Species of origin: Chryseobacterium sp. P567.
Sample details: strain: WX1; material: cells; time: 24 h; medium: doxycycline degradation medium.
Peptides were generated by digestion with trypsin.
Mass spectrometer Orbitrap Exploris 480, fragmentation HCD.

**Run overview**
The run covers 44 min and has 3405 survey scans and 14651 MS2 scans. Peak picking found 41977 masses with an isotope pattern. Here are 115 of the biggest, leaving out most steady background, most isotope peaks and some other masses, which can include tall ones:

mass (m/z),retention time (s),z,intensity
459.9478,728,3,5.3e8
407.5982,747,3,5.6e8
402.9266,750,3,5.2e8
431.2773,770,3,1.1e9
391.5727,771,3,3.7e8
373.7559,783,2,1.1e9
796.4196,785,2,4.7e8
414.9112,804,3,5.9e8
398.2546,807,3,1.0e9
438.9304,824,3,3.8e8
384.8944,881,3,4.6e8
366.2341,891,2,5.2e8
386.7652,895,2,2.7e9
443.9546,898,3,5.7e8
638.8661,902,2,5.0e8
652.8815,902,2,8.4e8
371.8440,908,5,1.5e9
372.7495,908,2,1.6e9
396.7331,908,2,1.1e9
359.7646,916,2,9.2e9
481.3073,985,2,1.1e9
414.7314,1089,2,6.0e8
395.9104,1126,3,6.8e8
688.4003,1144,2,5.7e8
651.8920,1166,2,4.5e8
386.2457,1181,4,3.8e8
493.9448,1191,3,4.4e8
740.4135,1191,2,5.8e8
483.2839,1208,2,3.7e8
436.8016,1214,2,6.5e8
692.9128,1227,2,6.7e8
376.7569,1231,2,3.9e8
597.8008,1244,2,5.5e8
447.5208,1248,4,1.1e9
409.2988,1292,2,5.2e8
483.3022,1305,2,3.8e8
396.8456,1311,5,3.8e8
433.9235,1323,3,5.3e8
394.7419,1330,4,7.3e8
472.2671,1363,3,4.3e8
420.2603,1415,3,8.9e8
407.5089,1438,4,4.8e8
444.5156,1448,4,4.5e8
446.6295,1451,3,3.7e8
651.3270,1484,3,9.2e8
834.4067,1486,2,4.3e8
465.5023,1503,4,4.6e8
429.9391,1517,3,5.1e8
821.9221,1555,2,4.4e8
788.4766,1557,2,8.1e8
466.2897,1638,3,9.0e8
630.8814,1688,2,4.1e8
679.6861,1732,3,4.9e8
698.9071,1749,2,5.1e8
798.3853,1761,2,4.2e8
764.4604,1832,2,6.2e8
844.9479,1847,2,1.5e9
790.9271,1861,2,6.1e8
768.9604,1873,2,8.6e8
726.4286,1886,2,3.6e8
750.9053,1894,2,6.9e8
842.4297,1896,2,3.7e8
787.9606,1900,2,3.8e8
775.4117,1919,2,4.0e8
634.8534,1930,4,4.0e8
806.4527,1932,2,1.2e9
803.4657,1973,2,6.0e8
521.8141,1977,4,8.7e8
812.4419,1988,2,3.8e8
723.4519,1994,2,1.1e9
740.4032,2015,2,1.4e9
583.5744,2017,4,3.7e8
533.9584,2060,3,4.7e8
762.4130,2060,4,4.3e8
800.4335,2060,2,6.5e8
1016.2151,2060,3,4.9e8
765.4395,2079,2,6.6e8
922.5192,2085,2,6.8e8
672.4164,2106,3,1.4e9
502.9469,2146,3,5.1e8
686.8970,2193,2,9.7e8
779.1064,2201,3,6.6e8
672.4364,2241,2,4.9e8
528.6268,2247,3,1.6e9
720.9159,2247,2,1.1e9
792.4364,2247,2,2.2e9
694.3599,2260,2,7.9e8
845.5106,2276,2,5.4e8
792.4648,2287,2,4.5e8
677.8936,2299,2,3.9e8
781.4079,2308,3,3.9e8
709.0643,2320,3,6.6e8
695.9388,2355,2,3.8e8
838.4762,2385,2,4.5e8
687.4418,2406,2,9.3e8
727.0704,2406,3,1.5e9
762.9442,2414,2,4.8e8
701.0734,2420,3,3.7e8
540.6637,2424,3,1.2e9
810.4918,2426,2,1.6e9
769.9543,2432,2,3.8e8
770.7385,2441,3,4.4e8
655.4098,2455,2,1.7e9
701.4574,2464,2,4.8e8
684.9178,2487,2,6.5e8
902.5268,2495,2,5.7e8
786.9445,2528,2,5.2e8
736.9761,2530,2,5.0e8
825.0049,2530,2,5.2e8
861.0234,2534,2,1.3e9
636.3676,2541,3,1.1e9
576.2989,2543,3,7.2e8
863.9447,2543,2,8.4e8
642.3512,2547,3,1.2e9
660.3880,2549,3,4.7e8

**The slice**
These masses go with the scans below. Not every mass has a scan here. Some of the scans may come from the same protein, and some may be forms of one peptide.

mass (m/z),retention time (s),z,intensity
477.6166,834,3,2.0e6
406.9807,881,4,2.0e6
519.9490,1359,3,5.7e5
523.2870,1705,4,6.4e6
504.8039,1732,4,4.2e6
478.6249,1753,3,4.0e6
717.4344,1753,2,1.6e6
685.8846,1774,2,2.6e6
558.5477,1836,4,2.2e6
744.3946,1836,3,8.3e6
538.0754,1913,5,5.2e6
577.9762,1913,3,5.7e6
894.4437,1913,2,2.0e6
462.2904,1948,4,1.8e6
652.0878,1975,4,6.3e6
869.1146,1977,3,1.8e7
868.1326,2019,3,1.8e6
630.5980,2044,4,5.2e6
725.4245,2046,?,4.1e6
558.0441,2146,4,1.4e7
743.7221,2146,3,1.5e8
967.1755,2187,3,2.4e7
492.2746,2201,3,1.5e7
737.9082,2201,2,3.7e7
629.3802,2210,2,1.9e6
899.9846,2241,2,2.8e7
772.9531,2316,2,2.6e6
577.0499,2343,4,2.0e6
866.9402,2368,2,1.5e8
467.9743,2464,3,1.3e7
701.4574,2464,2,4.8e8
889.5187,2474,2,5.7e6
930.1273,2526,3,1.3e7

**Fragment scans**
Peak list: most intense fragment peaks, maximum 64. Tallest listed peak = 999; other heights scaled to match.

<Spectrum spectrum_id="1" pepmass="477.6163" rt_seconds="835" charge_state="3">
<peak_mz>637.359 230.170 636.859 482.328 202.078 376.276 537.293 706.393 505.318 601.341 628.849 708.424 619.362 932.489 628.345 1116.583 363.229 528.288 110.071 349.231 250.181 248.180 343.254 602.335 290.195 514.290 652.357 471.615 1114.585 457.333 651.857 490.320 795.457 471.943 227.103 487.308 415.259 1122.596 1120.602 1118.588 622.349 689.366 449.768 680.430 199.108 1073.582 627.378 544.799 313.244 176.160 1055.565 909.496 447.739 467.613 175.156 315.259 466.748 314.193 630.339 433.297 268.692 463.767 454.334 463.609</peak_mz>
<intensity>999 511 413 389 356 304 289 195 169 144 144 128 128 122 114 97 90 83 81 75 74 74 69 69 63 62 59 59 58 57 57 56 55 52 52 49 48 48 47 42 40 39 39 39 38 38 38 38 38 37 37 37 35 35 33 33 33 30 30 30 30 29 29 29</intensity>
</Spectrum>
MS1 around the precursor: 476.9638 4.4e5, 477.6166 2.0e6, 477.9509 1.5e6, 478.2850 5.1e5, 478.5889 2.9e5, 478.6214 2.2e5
Rank 1: (tmt)-IRPESNEK(tmt)
Match confidence: firm, 99%
From: OmpA family protein (EU348_05920, A0A411DK54, Chryseobacterium indologenes)
Ion assignments: 230.17 = cleaved tag; 250.18 = b2^2; 290.20 = b3-17^2; 315.26 = a1; 343.25 = b1; 363.23 = b4^2; 376.28 = y1; 463.77 = b6^2; 466.75 = y6^2; 471.62 = prec-18^3; 471.94 = prec-17^3; 482.33 = b2-17; 487.31 = y2-18; 505.32 = y2; 528.29 = b7^2; 544.80 = y7^2; 602.34 = y3-17; 619.36 = y3; 689.37 = y4-17; 706.39 = y4; 708.42 = b4-17; 795.46 = b5-17; 909.50 = b6-17; 932.49 = y6; 1055.57 = b7

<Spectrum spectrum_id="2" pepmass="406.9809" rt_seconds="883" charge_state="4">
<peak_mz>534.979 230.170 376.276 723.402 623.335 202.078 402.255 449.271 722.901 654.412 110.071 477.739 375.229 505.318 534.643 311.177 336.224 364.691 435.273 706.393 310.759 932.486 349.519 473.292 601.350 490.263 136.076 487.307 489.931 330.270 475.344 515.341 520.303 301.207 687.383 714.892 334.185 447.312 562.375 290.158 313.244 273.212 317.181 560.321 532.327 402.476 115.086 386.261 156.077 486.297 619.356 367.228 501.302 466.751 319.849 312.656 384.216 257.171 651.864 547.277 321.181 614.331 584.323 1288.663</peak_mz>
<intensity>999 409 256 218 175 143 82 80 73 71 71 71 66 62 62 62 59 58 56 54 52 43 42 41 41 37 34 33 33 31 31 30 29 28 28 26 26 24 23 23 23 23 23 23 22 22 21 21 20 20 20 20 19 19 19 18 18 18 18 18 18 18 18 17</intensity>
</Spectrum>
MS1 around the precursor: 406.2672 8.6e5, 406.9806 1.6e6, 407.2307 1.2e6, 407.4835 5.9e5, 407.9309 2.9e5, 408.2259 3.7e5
Rank 1: no reliable match

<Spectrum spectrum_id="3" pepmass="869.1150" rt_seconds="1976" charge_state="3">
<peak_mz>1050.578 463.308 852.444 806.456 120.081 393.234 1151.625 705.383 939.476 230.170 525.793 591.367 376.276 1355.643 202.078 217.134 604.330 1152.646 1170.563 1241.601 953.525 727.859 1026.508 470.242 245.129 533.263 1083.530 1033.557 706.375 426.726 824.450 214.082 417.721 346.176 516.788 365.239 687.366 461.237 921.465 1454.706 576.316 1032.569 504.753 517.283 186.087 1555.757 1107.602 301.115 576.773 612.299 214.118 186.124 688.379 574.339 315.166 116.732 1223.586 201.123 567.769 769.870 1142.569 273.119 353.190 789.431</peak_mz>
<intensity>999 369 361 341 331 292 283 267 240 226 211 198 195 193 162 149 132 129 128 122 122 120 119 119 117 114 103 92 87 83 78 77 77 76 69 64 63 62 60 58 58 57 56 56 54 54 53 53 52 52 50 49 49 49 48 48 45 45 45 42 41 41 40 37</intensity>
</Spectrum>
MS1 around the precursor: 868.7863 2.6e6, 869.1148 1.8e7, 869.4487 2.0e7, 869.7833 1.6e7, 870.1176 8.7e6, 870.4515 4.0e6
Rank 1: (tmt)-YPNTFSSGSANVTPFTNQSK(tmt)
Match confidence: firm, 99%
From: OmpA family protein (EU348_05920, A0A411DK54, Chryseobacterium indologenes)
Ion assignments: 120.08 = imm. F; 186.09 = internal AN; 186.12 = internal NV-28; 201.12 = internal VT; 214.12 = internal NV; 217.13 = internal PF-28; 230.17 = cleaved tag; 245.13 = internal PF; 273.12 = internal SAN; 315.17 = internal NVT; 346.18 = internal TPF; 365.24 = a1; 376.28 = y1; 393.23 = b1; 463.31 = y2; 516.79 = y7-18^2; 517.28 = y7-17^2; 525.79 = y7^2; 574.34 = y3-17; 576.32 = y8^2; 591.37 = y3; 604.33 = b3; 687.37 = b4-18; 688.38 = y4-17; 705.38 = b4; 789.43 = y5-17; 806.46 = y5; 824.45 = a5; 852.44 = b5; 921.47 = b6-18; 939.48 = b6; 953.53 = y6; 1026.51 = b7; 1032.57 = y7-18; 1033.56 = y7-17; 1050.58 = y7; 1083.53 = b8; 1142.57 = a9; 1151.63 = y8; 1170.56 = b9; 1223.59 = b10-18; 1241.60 = b10; 1355.64 = b11; 1454.71 = b12; 1555.76 = b13

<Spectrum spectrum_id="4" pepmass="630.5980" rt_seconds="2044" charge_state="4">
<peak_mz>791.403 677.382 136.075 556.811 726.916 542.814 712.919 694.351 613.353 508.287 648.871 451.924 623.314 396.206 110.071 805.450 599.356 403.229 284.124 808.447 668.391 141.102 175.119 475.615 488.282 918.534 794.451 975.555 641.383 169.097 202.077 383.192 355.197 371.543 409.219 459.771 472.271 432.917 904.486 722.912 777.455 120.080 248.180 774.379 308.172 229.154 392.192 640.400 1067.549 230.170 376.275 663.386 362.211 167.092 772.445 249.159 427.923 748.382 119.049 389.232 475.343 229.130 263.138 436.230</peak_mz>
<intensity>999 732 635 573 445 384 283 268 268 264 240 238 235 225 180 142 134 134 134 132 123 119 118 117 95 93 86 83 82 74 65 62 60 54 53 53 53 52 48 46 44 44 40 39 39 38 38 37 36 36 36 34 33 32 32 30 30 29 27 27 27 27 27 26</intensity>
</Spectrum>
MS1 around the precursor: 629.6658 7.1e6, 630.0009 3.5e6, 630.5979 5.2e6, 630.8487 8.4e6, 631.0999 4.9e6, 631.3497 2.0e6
Rank 1: (tmt)-ANGPVHIGHLAGVYIPADVYAR
Match confidence: firm, 99%
From: Methionine--tRNA ligase (metG, A0A411DLZ0, Chryseobacterium indologenes)
Ion assignments: 110.07 = imm. H; 136.08 = imm. Y; 141.10 = internal PA-28; 169.10 = internal PA; 175.12 = y1; 229.13 = y2-17; 230.17 = cleaved tag; 263.14 = internal VY; 284.12 = internal PAD; 308.17 = internal HIG; 371.54 = b9^3; 383.19 = internal PADV; 392.19 = y3-17; 396.21 = y7^2; 403.23 = b6^2; 409.22 = y3; 432.92 = b11^3; 451.92 = b12^3; 459.77 = b7^2; 472.27 = b3; 488.28 = b8^2; 508.29 = y4; 556.81 = b9^2; 613.35 = b10^2; 623.31 = y5; 640.40 = a5; 648.87 = b11^2; 668.39 = b5; 677.38 = b12^2; 694.35 = y6; 726.92 = b13^2; 774.38 = y7-17; 777.46 = a6; 791.40 = y7; 805.45 = b6; 808.45 = b14^2; 904.49 = y8; 918.53 = b7; 975.56 = b8; 1067.55 = y9

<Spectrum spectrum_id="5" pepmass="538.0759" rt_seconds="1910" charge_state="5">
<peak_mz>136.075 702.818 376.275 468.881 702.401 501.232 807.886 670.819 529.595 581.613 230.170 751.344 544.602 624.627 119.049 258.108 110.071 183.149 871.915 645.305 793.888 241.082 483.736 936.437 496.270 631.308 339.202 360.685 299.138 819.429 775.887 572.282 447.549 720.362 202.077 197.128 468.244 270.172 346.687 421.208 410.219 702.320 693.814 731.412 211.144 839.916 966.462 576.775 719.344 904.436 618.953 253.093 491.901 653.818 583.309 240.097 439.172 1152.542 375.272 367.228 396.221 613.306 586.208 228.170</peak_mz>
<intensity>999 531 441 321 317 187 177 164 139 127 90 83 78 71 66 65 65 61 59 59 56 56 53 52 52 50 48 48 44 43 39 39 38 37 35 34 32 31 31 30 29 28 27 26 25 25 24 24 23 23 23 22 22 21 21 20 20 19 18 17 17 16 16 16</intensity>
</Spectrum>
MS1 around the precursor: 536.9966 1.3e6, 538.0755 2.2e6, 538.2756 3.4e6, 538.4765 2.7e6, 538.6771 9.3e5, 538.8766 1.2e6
Rank 1: (tmt)-HESHVM(ox)WHDPLQEIYYK(tmt)
Match confidence: firm, 99%
From: OmpA family protein (EU348_05920, A0A411DK54, Chryseobacterium indologenes)
Ion assignments: 110.07 = imm. H; 136.08 = imm. Y; 183.15 = internal PL-28; 211.14 = internal PL; 230.17 = cleaved tag; 240.10 = internal QE-18; 253.09 = internal HD; 258.11 = internal QE; 270.17 = y2^2; 339.20 = internal PLQ; 360.69 = b4^2; 367.23 = b1; 376.28 = y1; 410.22 = b5^2; 439.17 = internal WHD; 468.24 = internal PLQE; 468.88 = b9^3; 483.74 = b6^2; 496.27 = b2; 501.23 = b10^3; 576.78 = b7^2; 581.61 = b12^3; 586.21 = internal M(ox)WHD; 624.63 = b13^3; 645.31 = b8^2; 693.81 = b9-18^2; 702.40 = y3; 702.82 = b9^2; 720.36 = b4; 751.34 = b10^2; 807.89 = b11^2; 819.43 = b5; 871.92 = b12^2; 936.44 = b13^2; 966.46 = b6; 1152.54 = b7

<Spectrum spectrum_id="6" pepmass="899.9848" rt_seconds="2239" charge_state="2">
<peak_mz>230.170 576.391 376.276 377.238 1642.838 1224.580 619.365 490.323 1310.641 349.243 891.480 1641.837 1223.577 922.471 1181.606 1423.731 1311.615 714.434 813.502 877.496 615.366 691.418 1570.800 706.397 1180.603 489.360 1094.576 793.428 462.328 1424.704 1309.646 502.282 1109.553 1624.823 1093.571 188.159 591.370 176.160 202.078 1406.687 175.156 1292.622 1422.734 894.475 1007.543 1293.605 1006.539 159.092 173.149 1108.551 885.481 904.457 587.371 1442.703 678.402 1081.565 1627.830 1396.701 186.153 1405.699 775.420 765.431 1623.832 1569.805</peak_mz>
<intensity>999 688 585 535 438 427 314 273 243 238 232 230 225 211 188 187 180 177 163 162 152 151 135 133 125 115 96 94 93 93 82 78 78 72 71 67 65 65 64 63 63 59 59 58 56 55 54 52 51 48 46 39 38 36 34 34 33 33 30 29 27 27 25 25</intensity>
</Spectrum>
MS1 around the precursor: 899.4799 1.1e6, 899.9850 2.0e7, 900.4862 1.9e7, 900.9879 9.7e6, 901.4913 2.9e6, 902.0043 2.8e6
Rank 1: no confident match

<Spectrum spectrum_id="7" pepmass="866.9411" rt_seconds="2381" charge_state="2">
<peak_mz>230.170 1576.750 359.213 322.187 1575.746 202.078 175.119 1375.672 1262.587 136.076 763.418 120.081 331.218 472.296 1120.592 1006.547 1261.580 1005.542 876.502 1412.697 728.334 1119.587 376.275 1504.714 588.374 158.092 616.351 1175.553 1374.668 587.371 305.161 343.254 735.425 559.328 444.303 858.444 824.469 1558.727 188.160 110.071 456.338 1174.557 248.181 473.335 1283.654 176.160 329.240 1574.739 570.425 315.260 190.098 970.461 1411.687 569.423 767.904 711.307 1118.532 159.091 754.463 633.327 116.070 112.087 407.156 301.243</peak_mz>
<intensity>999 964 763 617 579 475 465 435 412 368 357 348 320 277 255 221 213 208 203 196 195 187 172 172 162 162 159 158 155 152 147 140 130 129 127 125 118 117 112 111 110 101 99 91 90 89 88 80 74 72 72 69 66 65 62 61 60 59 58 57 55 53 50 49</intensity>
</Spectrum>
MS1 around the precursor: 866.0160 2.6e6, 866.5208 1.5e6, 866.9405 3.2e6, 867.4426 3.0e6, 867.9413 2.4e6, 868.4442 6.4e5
Rank 1: (tmt)-EISGFLENYEFR
Match confidence: firm, 99%
From: Methionine--tRNA ligase (metG, A0A411DLZ0, Chryseobacterium indologenes)
Ion assignments: 112.09 = imm. R-17; 120.08 = imm. F; 136.08 = imm. Y; 158.09 = y1-17; 175.12 = y1; 230.17 = cleaved tag; 305.16 = y2-17; 322.19 = y2; 331.22 = a1; 359.21 = b1; 407.16 = internal ENY; 444.30 = a2; 472.30 = b2; 559.33 = b3; 616.35 = b4; 711.31 = y5-17; 728.33 = y5; 735.43 = a5; 763.42 = b5; 876.50 = b6; 970.46 = y7; 1005.54 = b7; 1006.55 = b7 13C; 1119.59 = b8; 1120.59 = b8 13C; 1174.56 = y9; 1261.58 = y10; 1374.67 = y11; 1411.69 = b10

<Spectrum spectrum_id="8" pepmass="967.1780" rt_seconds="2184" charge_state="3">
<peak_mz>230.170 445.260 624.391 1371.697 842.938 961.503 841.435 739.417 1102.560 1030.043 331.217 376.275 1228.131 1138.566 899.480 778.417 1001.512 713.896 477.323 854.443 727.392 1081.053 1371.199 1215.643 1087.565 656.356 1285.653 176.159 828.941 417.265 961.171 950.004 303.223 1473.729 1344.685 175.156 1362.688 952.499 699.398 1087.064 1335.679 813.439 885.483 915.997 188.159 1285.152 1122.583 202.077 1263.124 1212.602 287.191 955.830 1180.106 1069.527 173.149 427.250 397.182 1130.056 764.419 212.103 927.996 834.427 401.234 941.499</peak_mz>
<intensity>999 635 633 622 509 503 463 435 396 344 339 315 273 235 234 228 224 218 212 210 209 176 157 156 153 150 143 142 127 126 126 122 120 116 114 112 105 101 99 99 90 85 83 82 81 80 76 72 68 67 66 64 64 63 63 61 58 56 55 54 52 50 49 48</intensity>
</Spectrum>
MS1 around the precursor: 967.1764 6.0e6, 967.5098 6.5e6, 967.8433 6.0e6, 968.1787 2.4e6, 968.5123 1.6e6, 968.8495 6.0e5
Rank 1: (tmt)-TNPNANPMK(tmt)EEITFDDFTK(tmt)
Match confidence: firm, 99%
From: Methionine--tRNA ligase (metG, A0A411DLZ0, Chryseobacterium indologenes)
Ion assignments: 212.10 = internal NP; 230.17 = cleaved tag; 303.22 = a1; 331.22 = b1; 376.28 = y1; 397.18 = internal NPNA; 417.27 = a2; 427.25 = b2-18; 445.26 = b2; 477.32 = y2; 624.39 = y3; 656.36 = b4; 699.40 = a5; 713.90 = b9^2; 727.39 = b5; 739.42 = y4; 778.42 = b10^2; 813.44 = a6; 834.43 = b11-17^2; 841.44 = b6; 842.94 = b11^2; 854.44 = y5; 899.48 = b12^2; 916.00 = y11^2; 941.50 = b13-17^2; 950.00 = b13^2; 961.17 = prec-18^3; 961.50 = prec-17^3; 1001.51 = y6; 1030.04 = y13^2; 1069.53 = b8; 1081.05 = b15^2; 1087.06 = y14^2; 1087.57 = y14^2 13C; 1102.56 = y7; 1122.58 = y15^2; 1130.06 = b16-17^2; 1138.57 = b16^2; 1215.64 = y8; 1228.13 = y17^2; 1285.15 = y18^2; 1285.65 = y18^2 13C; 1344.69 = y9; 1473.73 = y10

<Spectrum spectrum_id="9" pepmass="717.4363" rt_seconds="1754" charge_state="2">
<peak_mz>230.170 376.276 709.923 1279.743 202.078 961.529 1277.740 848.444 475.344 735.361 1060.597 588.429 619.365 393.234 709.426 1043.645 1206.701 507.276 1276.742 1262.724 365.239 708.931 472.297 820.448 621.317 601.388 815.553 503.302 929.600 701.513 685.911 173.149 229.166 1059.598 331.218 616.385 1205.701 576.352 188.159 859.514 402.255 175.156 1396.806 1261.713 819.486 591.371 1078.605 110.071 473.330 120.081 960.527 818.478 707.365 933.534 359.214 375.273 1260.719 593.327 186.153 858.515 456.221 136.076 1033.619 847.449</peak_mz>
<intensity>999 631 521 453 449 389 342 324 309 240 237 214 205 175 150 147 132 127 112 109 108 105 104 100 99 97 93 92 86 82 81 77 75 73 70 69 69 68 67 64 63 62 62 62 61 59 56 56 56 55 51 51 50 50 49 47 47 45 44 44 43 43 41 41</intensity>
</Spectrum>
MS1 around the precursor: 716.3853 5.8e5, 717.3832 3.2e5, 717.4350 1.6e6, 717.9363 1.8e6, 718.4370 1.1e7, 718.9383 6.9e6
Rank 1: (tmt)-TATILEAEK(tmt)
Match confidence: good, 90%
From: Methionine--tRNA ligase (metG, A0A411DLZ0, Chryseobacterium indologenes)
Ion assignments: 230.17 = cleaved tag; 331.22 = b1; 376.28 = y1; 402.26 = b2; 503.30 = b3; 576.35 = y3; 616.39 = b4; 818.48 = y5; 858.52 = b6

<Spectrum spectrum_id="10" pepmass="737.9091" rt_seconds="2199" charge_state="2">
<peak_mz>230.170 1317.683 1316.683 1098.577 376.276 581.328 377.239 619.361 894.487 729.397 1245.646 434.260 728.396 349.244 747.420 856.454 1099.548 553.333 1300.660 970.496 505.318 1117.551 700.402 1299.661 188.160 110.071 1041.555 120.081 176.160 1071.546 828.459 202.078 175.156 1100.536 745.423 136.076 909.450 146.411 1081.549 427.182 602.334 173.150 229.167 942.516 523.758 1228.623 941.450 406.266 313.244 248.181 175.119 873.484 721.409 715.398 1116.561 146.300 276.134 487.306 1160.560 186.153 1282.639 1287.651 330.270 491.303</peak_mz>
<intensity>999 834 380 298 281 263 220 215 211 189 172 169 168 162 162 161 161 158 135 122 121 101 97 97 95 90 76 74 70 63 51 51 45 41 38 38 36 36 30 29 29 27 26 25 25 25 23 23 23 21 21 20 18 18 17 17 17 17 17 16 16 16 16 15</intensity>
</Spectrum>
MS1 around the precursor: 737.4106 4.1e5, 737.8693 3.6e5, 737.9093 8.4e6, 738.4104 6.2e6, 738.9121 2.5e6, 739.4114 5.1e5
Rank 1: (tmt)-FGFFQNEK(tmt)
Match confidence: firm, 99%
From: Deoxyguanosinetriphosphate triphosphohydrolase (EU348_08215, A0A411DU02, Chryseobacterium indologenes)
Ion assignments: 120.08 = imm. F; 230.17 = cleaved tag; 276.13 = internal FQ; 349.24 = a1; 376.28 = y1; 377.24 = b1; 406.27 = a2; 434.26 = b2; 487.31 = y2-18; 505.32 = y2; 553.33 = a3; 581.33 = b3; 602.33 = y3-17; 619.36 = y3; 700.40 = a4; 728.40 = b4; 729.40 = prec-17^2; 747.42 = y4; 828.46 = a5; 856.45 = b5; 894.49 = y5; 970.50 = b6; 1041.56 = y6; 1071.55 = a7; 1098.58 = y7; 1099.55 = b7

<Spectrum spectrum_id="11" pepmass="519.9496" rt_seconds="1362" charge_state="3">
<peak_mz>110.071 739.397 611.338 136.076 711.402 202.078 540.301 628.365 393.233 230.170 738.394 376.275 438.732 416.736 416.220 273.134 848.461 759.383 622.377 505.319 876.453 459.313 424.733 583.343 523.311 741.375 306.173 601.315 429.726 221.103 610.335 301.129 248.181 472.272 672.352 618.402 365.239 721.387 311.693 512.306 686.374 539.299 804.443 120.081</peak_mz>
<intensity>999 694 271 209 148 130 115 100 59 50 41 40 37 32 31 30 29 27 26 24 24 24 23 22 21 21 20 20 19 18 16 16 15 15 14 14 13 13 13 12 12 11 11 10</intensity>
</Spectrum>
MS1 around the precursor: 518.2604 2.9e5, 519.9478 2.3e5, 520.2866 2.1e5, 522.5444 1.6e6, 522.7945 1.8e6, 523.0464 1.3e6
Rank 1: (tmt)-QNEASLYM(ox)K(tmt)
Match confidence: good, 90%
From: Cell surface protein SprA (sprA, A0A411DU86, Chryseobacterium indologenes)
Ion assignments: 136.08 = imm. Y; 230.17 = cleaved tag; 376.28 = y1; 459.31 = y2-64; 472.27 = b2; 523.31 = y2; 601.32 = b3; 622.38 = y3-64; 672.35 = b4; 686.37 = y3; 741.38 = b5-18; 759.38 = b5

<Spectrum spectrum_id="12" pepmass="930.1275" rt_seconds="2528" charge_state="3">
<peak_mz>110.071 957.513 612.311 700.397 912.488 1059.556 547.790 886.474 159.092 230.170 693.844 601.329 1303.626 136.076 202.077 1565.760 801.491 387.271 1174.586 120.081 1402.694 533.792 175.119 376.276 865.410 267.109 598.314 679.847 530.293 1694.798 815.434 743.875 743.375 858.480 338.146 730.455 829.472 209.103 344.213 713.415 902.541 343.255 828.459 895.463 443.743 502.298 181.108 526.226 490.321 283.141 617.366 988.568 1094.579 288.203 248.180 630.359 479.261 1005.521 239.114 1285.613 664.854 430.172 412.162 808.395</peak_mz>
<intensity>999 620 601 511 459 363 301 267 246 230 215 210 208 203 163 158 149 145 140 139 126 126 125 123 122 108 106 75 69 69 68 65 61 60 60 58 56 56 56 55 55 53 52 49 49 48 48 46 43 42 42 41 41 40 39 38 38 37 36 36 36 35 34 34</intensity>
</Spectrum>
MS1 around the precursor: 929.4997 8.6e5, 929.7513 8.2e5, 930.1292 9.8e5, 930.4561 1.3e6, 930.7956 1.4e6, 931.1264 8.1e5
Rank 1: (tmt)-NWAVWAHEYVEDFPGQQDVLR
Match confidence: firm, 99%
From: Methionine--tRNA ligase (metG, A0A411DLZ0, Chryseobacterium indologenes)
Ion assignments: 110.07 = imm. H; 120.08 = imm. F; 136.08 = imm. Y; 159.09 = imm. W; 175.12 = y1; 181.11 = internal AH-28; 209.10 = internal AH; 230.17 = cleaved tag; 239.11 = internal HE-28; 267.11 = internal HE; 283.14 = internal PGQ; 288.20 = y2; 338.15 = internal AHE; 344.21 = b1; 387.27 = y3; 412.16 = internal HEY-18; 430.17 = internal HEY; 502.30 = y4; 526.23 = internal PGQQD; 530.29 = b2; 547.79 = b7^2; 601.33 = b3; 612.31 = b8^2; 630.36 = y5; 693.84 = b9^2; 700.40 = b4; 743.38 = b10^2; 743.88 = b10^2 13C; 815.43 = y7; 858.48 = a5; 865.41 = b12^2; 886.47 = b5; 895.46 = y8-17; 912.49 = y8; 957.51 = b6; 1059.56 = y9; 1094.58 = b7; 1174.59 = y10; 1285.61 = y11-18; 1303.63 = y11; 1402.69 = y12; 1565.76 = y13; 1694.80 = y14

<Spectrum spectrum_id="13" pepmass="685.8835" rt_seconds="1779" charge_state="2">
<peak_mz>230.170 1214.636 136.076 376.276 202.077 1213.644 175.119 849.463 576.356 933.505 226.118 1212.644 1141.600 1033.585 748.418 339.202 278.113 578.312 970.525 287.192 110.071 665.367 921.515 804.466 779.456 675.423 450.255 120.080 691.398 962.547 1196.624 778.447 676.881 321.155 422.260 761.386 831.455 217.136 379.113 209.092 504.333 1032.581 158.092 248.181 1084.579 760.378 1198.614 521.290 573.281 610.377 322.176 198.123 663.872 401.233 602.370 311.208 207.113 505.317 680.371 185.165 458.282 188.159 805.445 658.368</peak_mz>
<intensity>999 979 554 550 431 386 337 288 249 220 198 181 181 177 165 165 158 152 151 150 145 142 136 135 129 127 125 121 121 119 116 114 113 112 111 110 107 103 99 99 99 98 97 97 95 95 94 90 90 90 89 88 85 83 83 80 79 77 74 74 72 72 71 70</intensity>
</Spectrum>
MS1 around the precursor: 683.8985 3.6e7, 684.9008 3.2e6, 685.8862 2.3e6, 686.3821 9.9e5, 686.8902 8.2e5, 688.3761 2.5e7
Rank 1: (tmt)-GYAGIGTIAYR
Match confidence: tentative, 50%
Not ruled out: (tmt)-GYAGIGTLAYR (tentative, 50%)
The sequence fits with Ile and with Leu.
From: OmpA family protein (EU348_05920, A0A411DK54, Chryseobacterium indologenes)
Ion assignments for the leading candidate: 136.08 = imm. Y; 158.09 = y1-17; 175.12 = y1; 230.17 = cleaved tag; 287.19 = b1; 321.16 = y2-17; 422.26 = a2; 450.26 = b2; 521.29 = b3; 578.31 = b4; 676.88 = prec-18^2; 680.37 = y6; 691.40 = b5; 748.42 = b6; 831.46 = b7-18; 849.46 = b7; 921.52 = y9; 962.55 = b8; 1033.59 = b9; 1084.58 = y10

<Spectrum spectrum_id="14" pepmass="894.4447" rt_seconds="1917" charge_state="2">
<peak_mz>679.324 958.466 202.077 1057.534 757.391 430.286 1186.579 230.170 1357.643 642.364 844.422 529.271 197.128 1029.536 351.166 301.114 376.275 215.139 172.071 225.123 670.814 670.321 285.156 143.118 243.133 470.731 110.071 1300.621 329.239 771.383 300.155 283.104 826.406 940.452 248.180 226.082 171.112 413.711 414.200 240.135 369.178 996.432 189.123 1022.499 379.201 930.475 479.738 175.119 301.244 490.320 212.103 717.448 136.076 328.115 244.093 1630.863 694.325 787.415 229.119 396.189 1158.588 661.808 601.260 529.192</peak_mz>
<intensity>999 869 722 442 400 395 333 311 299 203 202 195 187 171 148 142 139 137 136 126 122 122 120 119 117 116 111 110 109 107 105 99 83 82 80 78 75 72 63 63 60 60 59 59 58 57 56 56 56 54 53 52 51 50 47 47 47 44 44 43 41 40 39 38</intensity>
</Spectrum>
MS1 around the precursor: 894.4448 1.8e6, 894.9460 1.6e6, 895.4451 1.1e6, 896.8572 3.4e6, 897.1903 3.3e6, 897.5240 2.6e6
Rank 1: (tmt)-VTPDDSNVENGIEIG
Match confidence: firm, 99%
From: Methionine--tRNA ligase (metG, A0A411DLZ0, Chryseobacterium indologenes)
Ion assignments: 171.11 = y2-18; 189.12 = y2; 230.17 = cleaved tag; 283.10 = internal ENG-18; 285.16 = internal NGI; 300.16 = y3-18; 301.11 = internal ENG; 301.24 = a1; 328.12 = internal PDD; 329.24 = b1; 414.20 = internal ENGI; 430.29 = b2; 529.19 = internal PDDSN; 642.36 = b4; 757.39 = b5; 826.41 = b6-18; 844.42 = b6; 930.48 = a7; 940.45 = b7-18; 958.47 = b7; 1029.54 = a8; 1057.53 = b8; 1158.59 = a9; 1186.58 = b9; 1300.62 = b10; 1357.64 = b11

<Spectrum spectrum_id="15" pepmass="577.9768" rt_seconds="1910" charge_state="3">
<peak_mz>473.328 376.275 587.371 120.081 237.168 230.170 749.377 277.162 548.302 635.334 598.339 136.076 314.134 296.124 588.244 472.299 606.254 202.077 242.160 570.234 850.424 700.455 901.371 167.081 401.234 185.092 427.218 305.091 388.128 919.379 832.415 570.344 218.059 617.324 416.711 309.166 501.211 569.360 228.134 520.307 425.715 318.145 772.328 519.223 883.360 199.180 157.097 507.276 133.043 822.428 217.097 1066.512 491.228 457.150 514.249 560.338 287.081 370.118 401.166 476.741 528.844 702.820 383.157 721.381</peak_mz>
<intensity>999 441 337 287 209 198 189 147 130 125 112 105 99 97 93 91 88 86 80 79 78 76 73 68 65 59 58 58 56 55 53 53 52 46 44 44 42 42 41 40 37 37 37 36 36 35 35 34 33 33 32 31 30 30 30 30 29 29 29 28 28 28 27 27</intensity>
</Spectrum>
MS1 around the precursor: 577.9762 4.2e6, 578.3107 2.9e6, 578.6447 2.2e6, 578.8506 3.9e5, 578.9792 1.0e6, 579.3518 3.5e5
Rank 1: C(cam)GSTLSPSELINPK(tmt)
Match confidence: firm, 99%
From: Methionine--tRNA ligase (metG, A0A411DLZ0, Chryseobacterium indologenes)
Ion assignments: 133.04 = a1; 157.10 = internal SP-28; 167.08 = internal SP-18; 185.09 = internal SP; 218.06 = b2; 228.13 = internal IN; 230.17 = cleaved tag; 237.17 = y2^2; 287.08 = b3-18; 296.12 = internal PSE-18; 305.09 = b3; 314.13 = internal PSE; 376.28 = y1; 388.13 = b4-18; 401.17 = internal SPSE; 427.22 = internal PSEL; 473.33 = y2; 491.23 = a5; 501.21 = b5-18; 519.22 = b5; 569.36 = y3-18; 570.34 = y3-17; 587.37 = y3; 588.24 = b6-18; 606.25 = b6; 700.46 = y4; 772.33 = b8-18; 901.37 = b9-18; 919.38 = b9

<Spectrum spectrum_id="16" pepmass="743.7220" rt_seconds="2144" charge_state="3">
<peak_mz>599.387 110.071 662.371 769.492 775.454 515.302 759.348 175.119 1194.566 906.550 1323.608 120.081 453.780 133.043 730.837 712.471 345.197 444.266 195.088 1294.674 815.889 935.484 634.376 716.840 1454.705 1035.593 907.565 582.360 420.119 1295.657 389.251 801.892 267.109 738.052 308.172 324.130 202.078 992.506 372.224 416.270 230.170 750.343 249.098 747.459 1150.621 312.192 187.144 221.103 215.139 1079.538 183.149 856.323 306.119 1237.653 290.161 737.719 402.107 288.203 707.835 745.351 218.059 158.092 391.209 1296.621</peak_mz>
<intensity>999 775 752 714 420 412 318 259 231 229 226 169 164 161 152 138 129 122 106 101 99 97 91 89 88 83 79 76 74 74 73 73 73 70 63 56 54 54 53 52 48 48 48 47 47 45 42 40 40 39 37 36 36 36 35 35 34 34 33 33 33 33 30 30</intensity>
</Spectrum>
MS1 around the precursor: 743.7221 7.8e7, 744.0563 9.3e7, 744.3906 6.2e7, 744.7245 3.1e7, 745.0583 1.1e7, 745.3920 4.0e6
Rank 1: (tmt)-DVAFIC(cam)GSDEHGIPITIR
Match confidence: firm, 99%
From: Methionine--tRNA ligase (metG, A0A411DLZ0, Chryseobacterium indologenes)
Ion assignments: 110.07 = imm. H; 120.08 = imm. F; 133.04 = imm. C(cam); 158.09 = y1-17; 175.12 = y1; 187.14 = internal IT-28; 195.09 = internal HG; 215.14 = internal IT; 218.06 = internal C(cam)G; 230.17 = cleaved tag; 249.10 = internal EH-18; 267.11 = internal EH; 288.20 = y2; 306.12 = internal EHG-18; 308.17 = internal HGI; 312.19 = internal PIT; 324.13 = internal EHG; 345.20 = b1; 372.22 = y3-17; 389.25 = y3; 416.27 = a2; 420.12 = internal C(cam)GSD; 444.27 = b2; 453.78 = y8^2; 515.30 = b3; 582.36 = y5-17; 599.39 = y5; 634.38 = a4; 662.37 = b4; 712.47 = y6; 730.84 = b11^2; 737.72 = prec-18^3; 738.05 = prec-17^3; 747.46 = a5; 750.34 = b12-18^2; 759.35 = b12^2; 769.49 = y7; 775.45 = b5; 815.89 = b13^2; 906.55 = y8; 935.48 = b6; 992.51 = b7; 1035.59 = y9; 1079.54 = b8; 1150.62 = y10; 1194.57 = b9; 1237.65 = y11; 1294.67 = y12; 1323.61 = b10; 1454.71 = y13

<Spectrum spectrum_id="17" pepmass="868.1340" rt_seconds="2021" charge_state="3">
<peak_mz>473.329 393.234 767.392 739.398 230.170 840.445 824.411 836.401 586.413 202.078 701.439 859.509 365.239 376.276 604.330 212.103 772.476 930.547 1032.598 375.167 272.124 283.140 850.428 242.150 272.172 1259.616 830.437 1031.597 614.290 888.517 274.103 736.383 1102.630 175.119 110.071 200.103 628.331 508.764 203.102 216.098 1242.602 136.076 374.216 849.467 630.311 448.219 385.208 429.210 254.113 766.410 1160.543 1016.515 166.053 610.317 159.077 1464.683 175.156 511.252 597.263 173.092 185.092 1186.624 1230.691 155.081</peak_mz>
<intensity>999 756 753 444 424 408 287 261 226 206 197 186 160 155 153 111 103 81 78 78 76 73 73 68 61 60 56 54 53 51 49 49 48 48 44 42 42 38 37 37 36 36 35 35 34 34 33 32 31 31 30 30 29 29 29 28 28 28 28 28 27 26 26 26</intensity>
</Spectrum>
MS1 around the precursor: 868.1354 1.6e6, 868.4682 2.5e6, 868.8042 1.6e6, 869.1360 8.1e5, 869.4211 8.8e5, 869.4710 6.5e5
Rank 1: TTSLGSVGQNTNVIQATASADLPK(tmt)
Match confidence: firm, 99%
From: Cell surface protein SprA (sprA, A0A411DU86, Chryseobacterium indologenes)
Ion assignments: 185.09 = b2-18; 203.10 = b2; 230.17 = cleaved tag; 272.12 = b3-18; 274.10 = internal SAD; 376.28 = y1; 385.21 = b4-18; 429.21 = internal NTNV; 473.33 = y2; 586.41 = y3; 628.33 = b7-18; 701.44 = y4; 772.48 = y5; 859.51 = y6; 930.55 = y7; 1031.60 = y8; 1102.63 = y9; 1230.69 = y10; 1242.60 = b13-17; 1259.62 = b13

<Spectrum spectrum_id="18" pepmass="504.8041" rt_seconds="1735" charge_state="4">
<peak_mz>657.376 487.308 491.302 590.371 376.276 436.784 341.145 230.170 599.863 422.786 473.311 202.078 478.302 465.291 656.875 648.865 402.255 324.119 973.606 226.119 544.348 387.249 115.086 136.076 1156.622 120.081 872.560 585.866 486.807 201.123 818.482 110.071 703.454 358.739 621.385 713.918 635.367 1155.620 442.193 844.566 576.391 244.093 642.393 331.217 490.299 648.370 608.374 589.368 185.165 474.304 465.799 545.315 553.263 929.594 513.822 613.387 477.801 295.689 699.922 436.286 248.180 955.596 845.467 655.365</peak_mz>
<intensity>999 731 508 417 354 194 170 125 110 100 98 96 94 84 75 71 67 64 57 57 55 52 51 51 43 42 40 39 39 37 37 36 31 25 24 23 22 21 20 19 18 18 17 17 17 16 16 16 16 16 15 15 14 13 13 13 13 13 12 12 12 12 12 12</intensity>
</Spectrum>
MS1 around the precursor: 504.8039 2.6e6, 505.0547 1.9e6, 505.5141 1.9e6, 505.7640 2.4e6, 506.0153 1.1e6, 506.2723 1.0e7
Rank 1: (tmt)-K(tmt)EGVTPQDIVDK(tmt)
Match confidence: firm, 99%
From: Methionine--tRNA ligase (metG, A0A411DLZ0, Chryseobacterium indologenes)
Ion assignments: 201.12 = internal VT; 226.12 = internal PQ; 230.17 = cleaved tag; 244.09 = internal QD; 295.69 = y3^2; 341.15 = internal PQD; 358.74 = b2^2; 376.28 = y1; 387.25 = b3^2; 436.78 = b4^2; 442.19 = internal TPQD; 478.30 = b5-18^2; 487.31 = b5^2; 491.30 = y2; 590.37 = y3; 599.86 = b7^2; 648.37 = b8-18^2; 648.87 = b8-17^2; 657.38 = b8^2; 703.45 = y4; 713.92 = b9^2; 818.48 = y5; 844.57 = a4; 872.56 = b4; 955.60 = b5-18; 973.61 = b5

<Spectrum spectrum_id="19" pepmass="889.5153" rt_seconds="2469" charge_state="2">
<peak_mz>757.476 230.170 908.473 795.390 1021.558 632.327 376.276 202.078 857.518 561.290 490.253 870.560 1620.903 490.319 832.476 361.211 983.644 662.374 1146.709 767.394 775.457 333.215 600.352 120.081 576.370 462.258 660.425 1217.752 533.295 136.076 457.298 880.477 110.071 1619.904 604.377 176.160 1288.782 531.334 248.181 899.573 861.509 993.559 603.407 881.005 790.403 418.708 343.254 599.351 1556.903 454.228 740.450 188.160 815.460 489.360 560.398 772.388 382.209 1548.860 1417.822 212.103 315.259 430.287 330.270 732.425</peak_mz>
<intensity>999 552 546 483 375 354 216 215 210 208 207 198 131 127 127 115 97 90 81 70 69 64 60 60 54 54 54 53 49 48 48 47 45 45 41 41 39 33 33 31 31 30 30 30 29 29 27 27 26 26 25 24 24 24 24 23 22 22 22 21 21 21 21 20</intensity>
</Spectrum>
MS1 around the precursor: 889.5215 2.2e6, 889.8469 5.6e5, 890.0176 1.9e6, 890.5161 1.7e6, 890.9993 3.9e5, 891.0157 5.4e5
Rank 1: (tmt)-MEAAYLLPGLNK(tmt)
Match confidence: firm, 99%
From: Cell surface protein SprA (sprA, A0A411DU86, Chryseobacterium indologenes)
Ion assignments: 136.08 = imm. Y; 230.17 = cleaved tag; 333.22 = a1; 361.21 = b1; 376.28 = y1; 382.21 = internal PGLN; 462.26 = a2; 490.25 = b2; 490.32 = y2; 533.30 = a3; 561.29 = b3; 603.41 = y3; 632.33 = b4; 660.43 = y4; 740.45 = y5-17; 757.48 = y5; 767.39 = a5; 795.39 = b5; 870.56 = y6; 880.48 = a6; 881.01 = prec-17^2; 908.47 = b6; 983.64 = y7; 993.56 = a7; 1021.56 = b7; 1146.71 = y8; 1217.75 = y9; 1288.78 = y10; 1417.82 = y11

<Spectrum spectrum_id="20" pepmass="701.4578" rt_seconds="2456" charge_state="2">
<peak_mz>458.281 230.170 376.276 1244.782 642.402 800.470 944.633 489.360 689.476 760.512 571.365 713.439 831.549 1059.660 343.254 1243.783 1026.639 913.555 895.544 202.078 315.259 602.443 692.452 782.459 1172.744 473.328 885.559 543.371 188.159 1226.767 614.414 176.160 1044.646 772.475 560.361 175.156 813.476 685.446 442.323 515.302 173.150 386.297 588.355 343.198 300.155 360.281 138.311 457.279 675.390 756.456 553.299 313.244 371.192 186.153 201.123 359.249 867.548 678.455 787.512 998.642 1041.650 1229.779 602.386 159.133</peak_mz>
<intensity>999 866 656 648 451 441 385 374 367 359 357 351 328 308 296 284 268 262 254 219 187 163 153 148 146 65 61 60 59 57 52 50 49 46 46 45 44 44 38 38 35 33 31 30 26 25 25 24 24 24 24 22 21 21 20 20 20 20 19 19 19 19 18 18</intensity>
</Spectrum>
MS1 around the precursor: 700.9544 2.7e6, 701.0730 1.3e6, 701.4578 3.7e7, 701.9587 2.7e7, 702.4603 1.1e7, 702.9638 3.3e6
Rank 1: (tmt)-LDLAASIIK(tmt)
Match confidence: firm, 99%
From: OmpA family protein (EU348_05920, A0A411DK54, Chryseobacterium indologenes)
Ion assignments: 201.12 = internal SI; 230.17 = cleaved tag; 300.16 = internal DLA; 315.26 = a1; 343.20 = internal LAAS; 343.25 = b1; 359.25 = y1-17; 371.19 = internal DLAA; 376.28 = y1; 458.28 = b2; 489.36 = y2; 543.37 = a3; 571.37 = b3; 602.44 = y3; 642.40 = b4; 685.45 = a5; 689.48 = y4; 692.45 = prec-18^2; 713.44 = b5; 760.51 = y5; 772.48 = a6; 782.46 = b6-18; 800.47 = b6; 831.55 = y6; 885.56 = a7; 895.54 = b7-18; 913.56 = b7; 944.63 = y7; 998.64 = a8; 1026.64 = b8; 1041.65 = y8-18; 1059.66 = y8

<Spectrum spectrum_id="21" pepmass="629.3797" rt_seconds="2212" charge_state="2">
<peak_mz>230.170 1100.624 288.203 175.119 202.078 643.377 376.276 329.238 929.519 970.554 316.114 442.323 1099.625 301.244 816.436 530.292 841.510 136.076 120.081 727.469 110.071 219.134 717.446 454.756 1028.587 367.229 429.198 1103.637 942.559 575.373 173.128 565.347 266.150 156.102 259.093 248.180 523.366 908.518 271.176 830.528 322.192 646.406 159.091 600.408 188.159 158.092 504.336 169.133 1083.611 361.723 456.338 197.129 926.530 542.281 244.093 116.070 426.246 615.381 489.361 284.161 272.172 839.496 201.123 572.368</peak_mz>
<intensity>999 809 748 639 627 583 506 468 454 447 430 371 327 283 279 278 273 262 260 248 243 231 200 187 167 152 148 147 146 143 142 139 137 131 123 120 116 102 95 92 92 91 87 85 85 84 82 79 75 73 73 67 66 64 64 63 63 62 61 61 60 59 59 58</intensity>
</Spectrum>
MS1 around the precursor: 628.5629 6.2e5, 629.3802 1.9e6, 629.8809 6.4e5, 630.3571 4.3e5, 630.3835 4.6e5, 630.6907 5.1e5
Rank 1: (tmt)-VLWVNEIR
Match confidence: firm, 98%
From: Cell surface protein SprA (sprA, A0A411DU86, Chryseobacterium indologenes)
Ion assignments: 158.09 = y1-17; 159.09 = imm. W; 175.12 = y1; 230.17 = cleaved tag; 266.15 = y4^2; 271.18 = y2-17; 288.20 = y2; 301.24 = a1; 329.24 = b1; 442.32 = b2; 600.41 = a3; 727.47 = b4; 816.44 = y6; 841.51 = b5; 929.52 = y7; 942.56 = a6; 970.55 = b6

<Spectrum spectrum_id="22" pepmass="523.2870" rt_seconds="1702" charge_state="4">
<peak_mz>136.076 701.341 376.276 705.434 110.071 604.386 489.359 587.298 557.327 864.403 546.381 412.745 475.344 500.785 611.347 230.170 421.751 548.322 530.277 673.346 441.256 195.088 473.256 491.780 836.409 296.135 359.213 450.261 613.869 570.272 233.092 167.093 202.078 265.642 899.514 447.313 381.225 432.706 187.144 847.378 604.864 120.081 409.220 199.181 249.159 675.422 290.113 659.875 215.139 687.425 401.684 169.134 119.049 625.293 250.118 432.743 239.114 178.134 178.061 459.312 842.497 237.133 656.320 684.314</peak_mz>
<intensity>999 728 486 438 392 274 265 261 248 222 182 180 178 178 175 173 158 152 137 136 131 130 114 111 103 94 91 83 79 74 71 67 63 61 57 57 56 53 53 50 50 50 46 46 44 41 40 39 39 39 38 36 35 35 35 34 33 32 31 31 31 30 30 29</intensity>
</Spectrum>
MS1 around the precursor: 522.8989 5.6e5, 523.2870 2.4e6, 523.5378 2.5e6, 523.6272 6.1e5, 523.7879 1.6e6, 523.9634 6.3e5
Rank 1: (tmt)-ENGGNYLLTGHTDIK(tmt)
Match confidence: firm, 99%
From: OmpA family protein (EU348_05920, A0A411DK54, Chryseobacterium indologenes)
Ion assignments: 110.07 = imm. H; 136.08 = imm. Y; 167.09 = internal GH-28; 187.14 = internal LT-28; 195.09 = internal GH; 215.14 = internal LT; 230.17 = cleaved tag; 239.11 = internal HT; 296.14 = internal TGH; 359.21 = b1; 376.28 = y1; 409.22 = internal LTGH; 412.75 = y5-18^2; 421.75 = y5^2; 441.26 = y6-18^2; 450.26 = y6^2; 473.26 = b2; 489.36 = y2; 491.78 = y7-18^2; 500.79 = y7^2; 530.28 = b3; 548.32 = y8-18^2; 557.33 = y8^2; 570.27 = b4-17; 587.30 = b4; 604.39 = y3; 604.86 = y9-18^2; 613.87 = y9^2; 673.35 = a5; 684.31 = b5-17; 687.43 = y4-18; 701.34 = b5; 705.43 = y4; 836.41 = a6; 842.50 = y5; 847.38 = b6-17; 864.40 = b6; 899.51 = y6

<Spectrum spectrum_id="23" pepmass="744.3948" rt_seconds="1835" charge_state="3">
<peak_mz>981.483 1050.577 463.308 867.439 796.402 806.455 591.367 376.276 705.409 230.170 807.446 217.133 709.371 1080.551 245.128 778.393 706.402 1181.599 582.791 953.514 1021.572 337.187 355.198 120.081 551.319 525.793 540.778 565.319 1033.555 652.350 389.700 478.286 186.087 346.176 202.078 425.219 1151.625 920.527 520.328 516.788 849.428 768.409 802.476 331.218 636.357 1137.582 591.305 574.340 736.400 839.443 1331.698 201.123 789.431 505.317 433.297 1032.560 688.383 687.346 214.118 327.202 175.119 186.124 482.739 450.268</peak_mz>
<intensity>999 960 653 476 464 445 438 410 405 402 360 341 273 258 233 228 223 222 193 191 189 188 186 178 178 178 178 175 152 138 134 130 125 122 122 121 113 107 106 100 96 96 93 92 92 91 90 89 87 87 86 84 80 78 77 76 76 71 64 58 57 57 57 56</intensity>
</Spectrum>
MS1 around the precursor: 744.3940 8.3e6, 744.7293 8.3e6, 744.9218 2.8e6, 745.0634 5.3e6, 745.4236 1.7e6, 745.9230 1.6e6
Compared with scan 3, this peptide measures about 374.16 Da lighter. The peaks in common include that scan's y1, y2, y3, y5, y7, y7^2 and y8. Shifted by that mass: that scan's b4 to 331.22 (b1 here), b5 to 478.29 (b2 here), b6 to 565.32 (b3 here), b7 to 652.35 (b4 here), b8 to 709.37 (b5 here).
Rank 1: (tmt)-TFSSGSANVTPFTNQSK(tmt)
Match confidence: firm, 99%
From: OmpA family protein (EU348_05920, A0A411DK54, Chryseobacterium indologenes)
Ion assignments: 120.08 = imm. F; 186.09 = internal AN; 186.12 = internal NV-28; 201.12 = internal VT; 214.12 = internal NV; 217.13 = internal PF-28; 230.17 = cleaved tag; 245.13 = internal PF; 331.22 = b1; 346.18 = internal TPF; 376.28 = y1; 463.31 = y2; 478.29 = b2; 516.79 = y7-18^2; 525.79 = y7^2; 565.32 = b3; 574.34 = y3-17; 591.37 = y3; 652.35 = b4; 688.38 = y4-17; 705.41 = y4; 709.37 = b5; 768.41 = a6; 778.39 = b6-18; 789.43 = y5-17; 796.40 = b6; 806.46 = y5; 839.44 = a7; 849.43 = b7-18; 867.44 = b7; 981.48 = b8; 1032.56 = y7-18; 1033.56 = y7-17; 1050.58 = y7; 1080.55 = b9; 1151.63 = y8; 1181.60 = b10

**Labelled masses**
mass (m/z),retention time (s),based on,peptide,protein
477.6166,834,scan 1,(tmt)-IRPESNEK(tmt),OmpA family protein (A0A411DK54)
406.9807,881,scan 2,unknown,-
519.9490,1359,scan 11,(tmt)-QNEASLYM(ox)K(tmt),sprA
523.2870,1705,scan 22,(tmt)-ENGGNYLLTGHTDIK(tmt),OmpA family protein (A0A411DK54)
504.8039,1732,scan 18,(tmt)-K(tmt)EGVTPQDIVDK(tmt),metG
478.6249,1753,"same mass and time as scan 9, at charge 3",(tmt)-TATILEAEK(tmt),metG
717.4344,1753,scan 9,(tmt)-TATILEAEK(tmt),metG
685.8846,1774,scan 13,(tmt)-GYAGIGTIAYR (I or L uncertain),OmpA family protein (A0A411DK54)
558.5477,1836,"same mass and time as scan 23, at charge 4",(tmt)-TFSSGSANVTPFTNQSK(tmt),OmpA family protein (A0A411DK54)
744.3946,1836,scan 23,(tmt)-TFSSGSANVTPFTNQSK(tmt),OmpA family protein (A0A411DK54)
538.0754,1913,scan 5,(tmt)-HESHVM(ox)WHDPLQEIYYK(tmt),OmpA family protein (A0A411DK54)
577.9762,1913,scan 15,C(cam)GSTLSPSELINPK(tmt),metG
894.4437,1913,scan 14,(tmt)-VTPDDSNVENGIEIG,metG
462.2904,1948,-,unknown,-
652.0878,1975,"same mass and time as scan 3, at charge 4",(tmt)-YPNTFSSGSANVTPFTNQSK(tmt),OmpA family protein (A0A411DK54)
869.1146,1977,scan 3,(tmt)-YPNTFSSGSANVTPFTNQSK(tmt),OmpA family protein (A0A411DK54)
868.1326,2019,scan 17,TTSLGSVGQNTNVIQATASADLPK(tmt),sprA
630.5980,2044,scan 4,(tmt)-ANGPVHIGHLAGVYIPADVYAR,metG
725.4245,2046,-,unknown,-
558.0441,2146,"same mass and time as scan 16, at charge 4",(tmt)-DVAFIC(cam)GSDEHGIPITIR,metG
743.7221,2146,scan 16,(tmt)-DVAFIC(cam)GSDEHGIPITIR,metG
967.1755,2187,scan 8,(tmt)-TNPNANPMK(tmt)EEITFDDFTK(tmt),metG
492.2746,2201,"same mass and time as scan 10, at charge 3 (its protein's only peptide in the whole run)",(tmt)-FGFFQNEK(tmt),Deoxyguanosinetriphosphate triphosphohydrolase (A0A411DU02) (rests on one peptide)
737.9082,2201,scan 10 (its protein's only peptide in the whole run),(tmt)-FGFFQNEK(tmt),Deoxyguanosinetriphosphate triphosphohydrolase (A0A411DU02) (rests on one peptide)
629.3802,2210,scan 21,(tmt)-VLWVNEIR,sprA
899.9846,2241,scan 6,unknown,-
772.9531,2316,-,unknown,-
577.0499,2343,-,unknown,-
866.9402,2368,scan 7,(tmt)-EISGFLENYEFR,metG
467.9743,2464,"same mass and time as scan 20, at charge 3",(tmt)-LDLAASIIK(tmt),OmpA family protein (A0A411DK54)
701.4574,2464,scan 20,(tmt)-LDLAASIIK(tmt),OmpA family protein (A0A411DK54)
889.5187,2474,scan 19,(tmt)-MEAAYLLPGLNK(tmt),sprA
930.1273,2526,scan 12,(tmt)-NWAVWAHEYVEDFPGQQDVLR,metG

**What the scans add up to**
- Scans 1, 3, 5, 13, 20, 22 and 23: 7 peptides of OmpA family protein (EU348_05920, A0A411DK54, Chryseobacterium indologenes). These scans cover residues 31-50, 163-173, 264-280 and 382-413 of its 508 residues.
- Scans 4, 7, 8, 9, 12, 14, 15, 16 and 18: 9 peptides of Methionine--tRNA ligase (metG, A0A411DLZ0, Chryseobacterium indologenes). These scans cover residues 14-35, 43-60, 63-74, 160-173, 339-359, 429-440, 561-579, 584-592 and 664-678 of its 678 residues.
- Scans 11, 17, 19 and 21: 4 peptides of Cell surface protein SprA (sprA, A0A411DU86, Chryseobacterium indologenes). These scans cover residues 779-790, 1278-1286, 1444-1451 and 1811-1834 of its 2347 residues.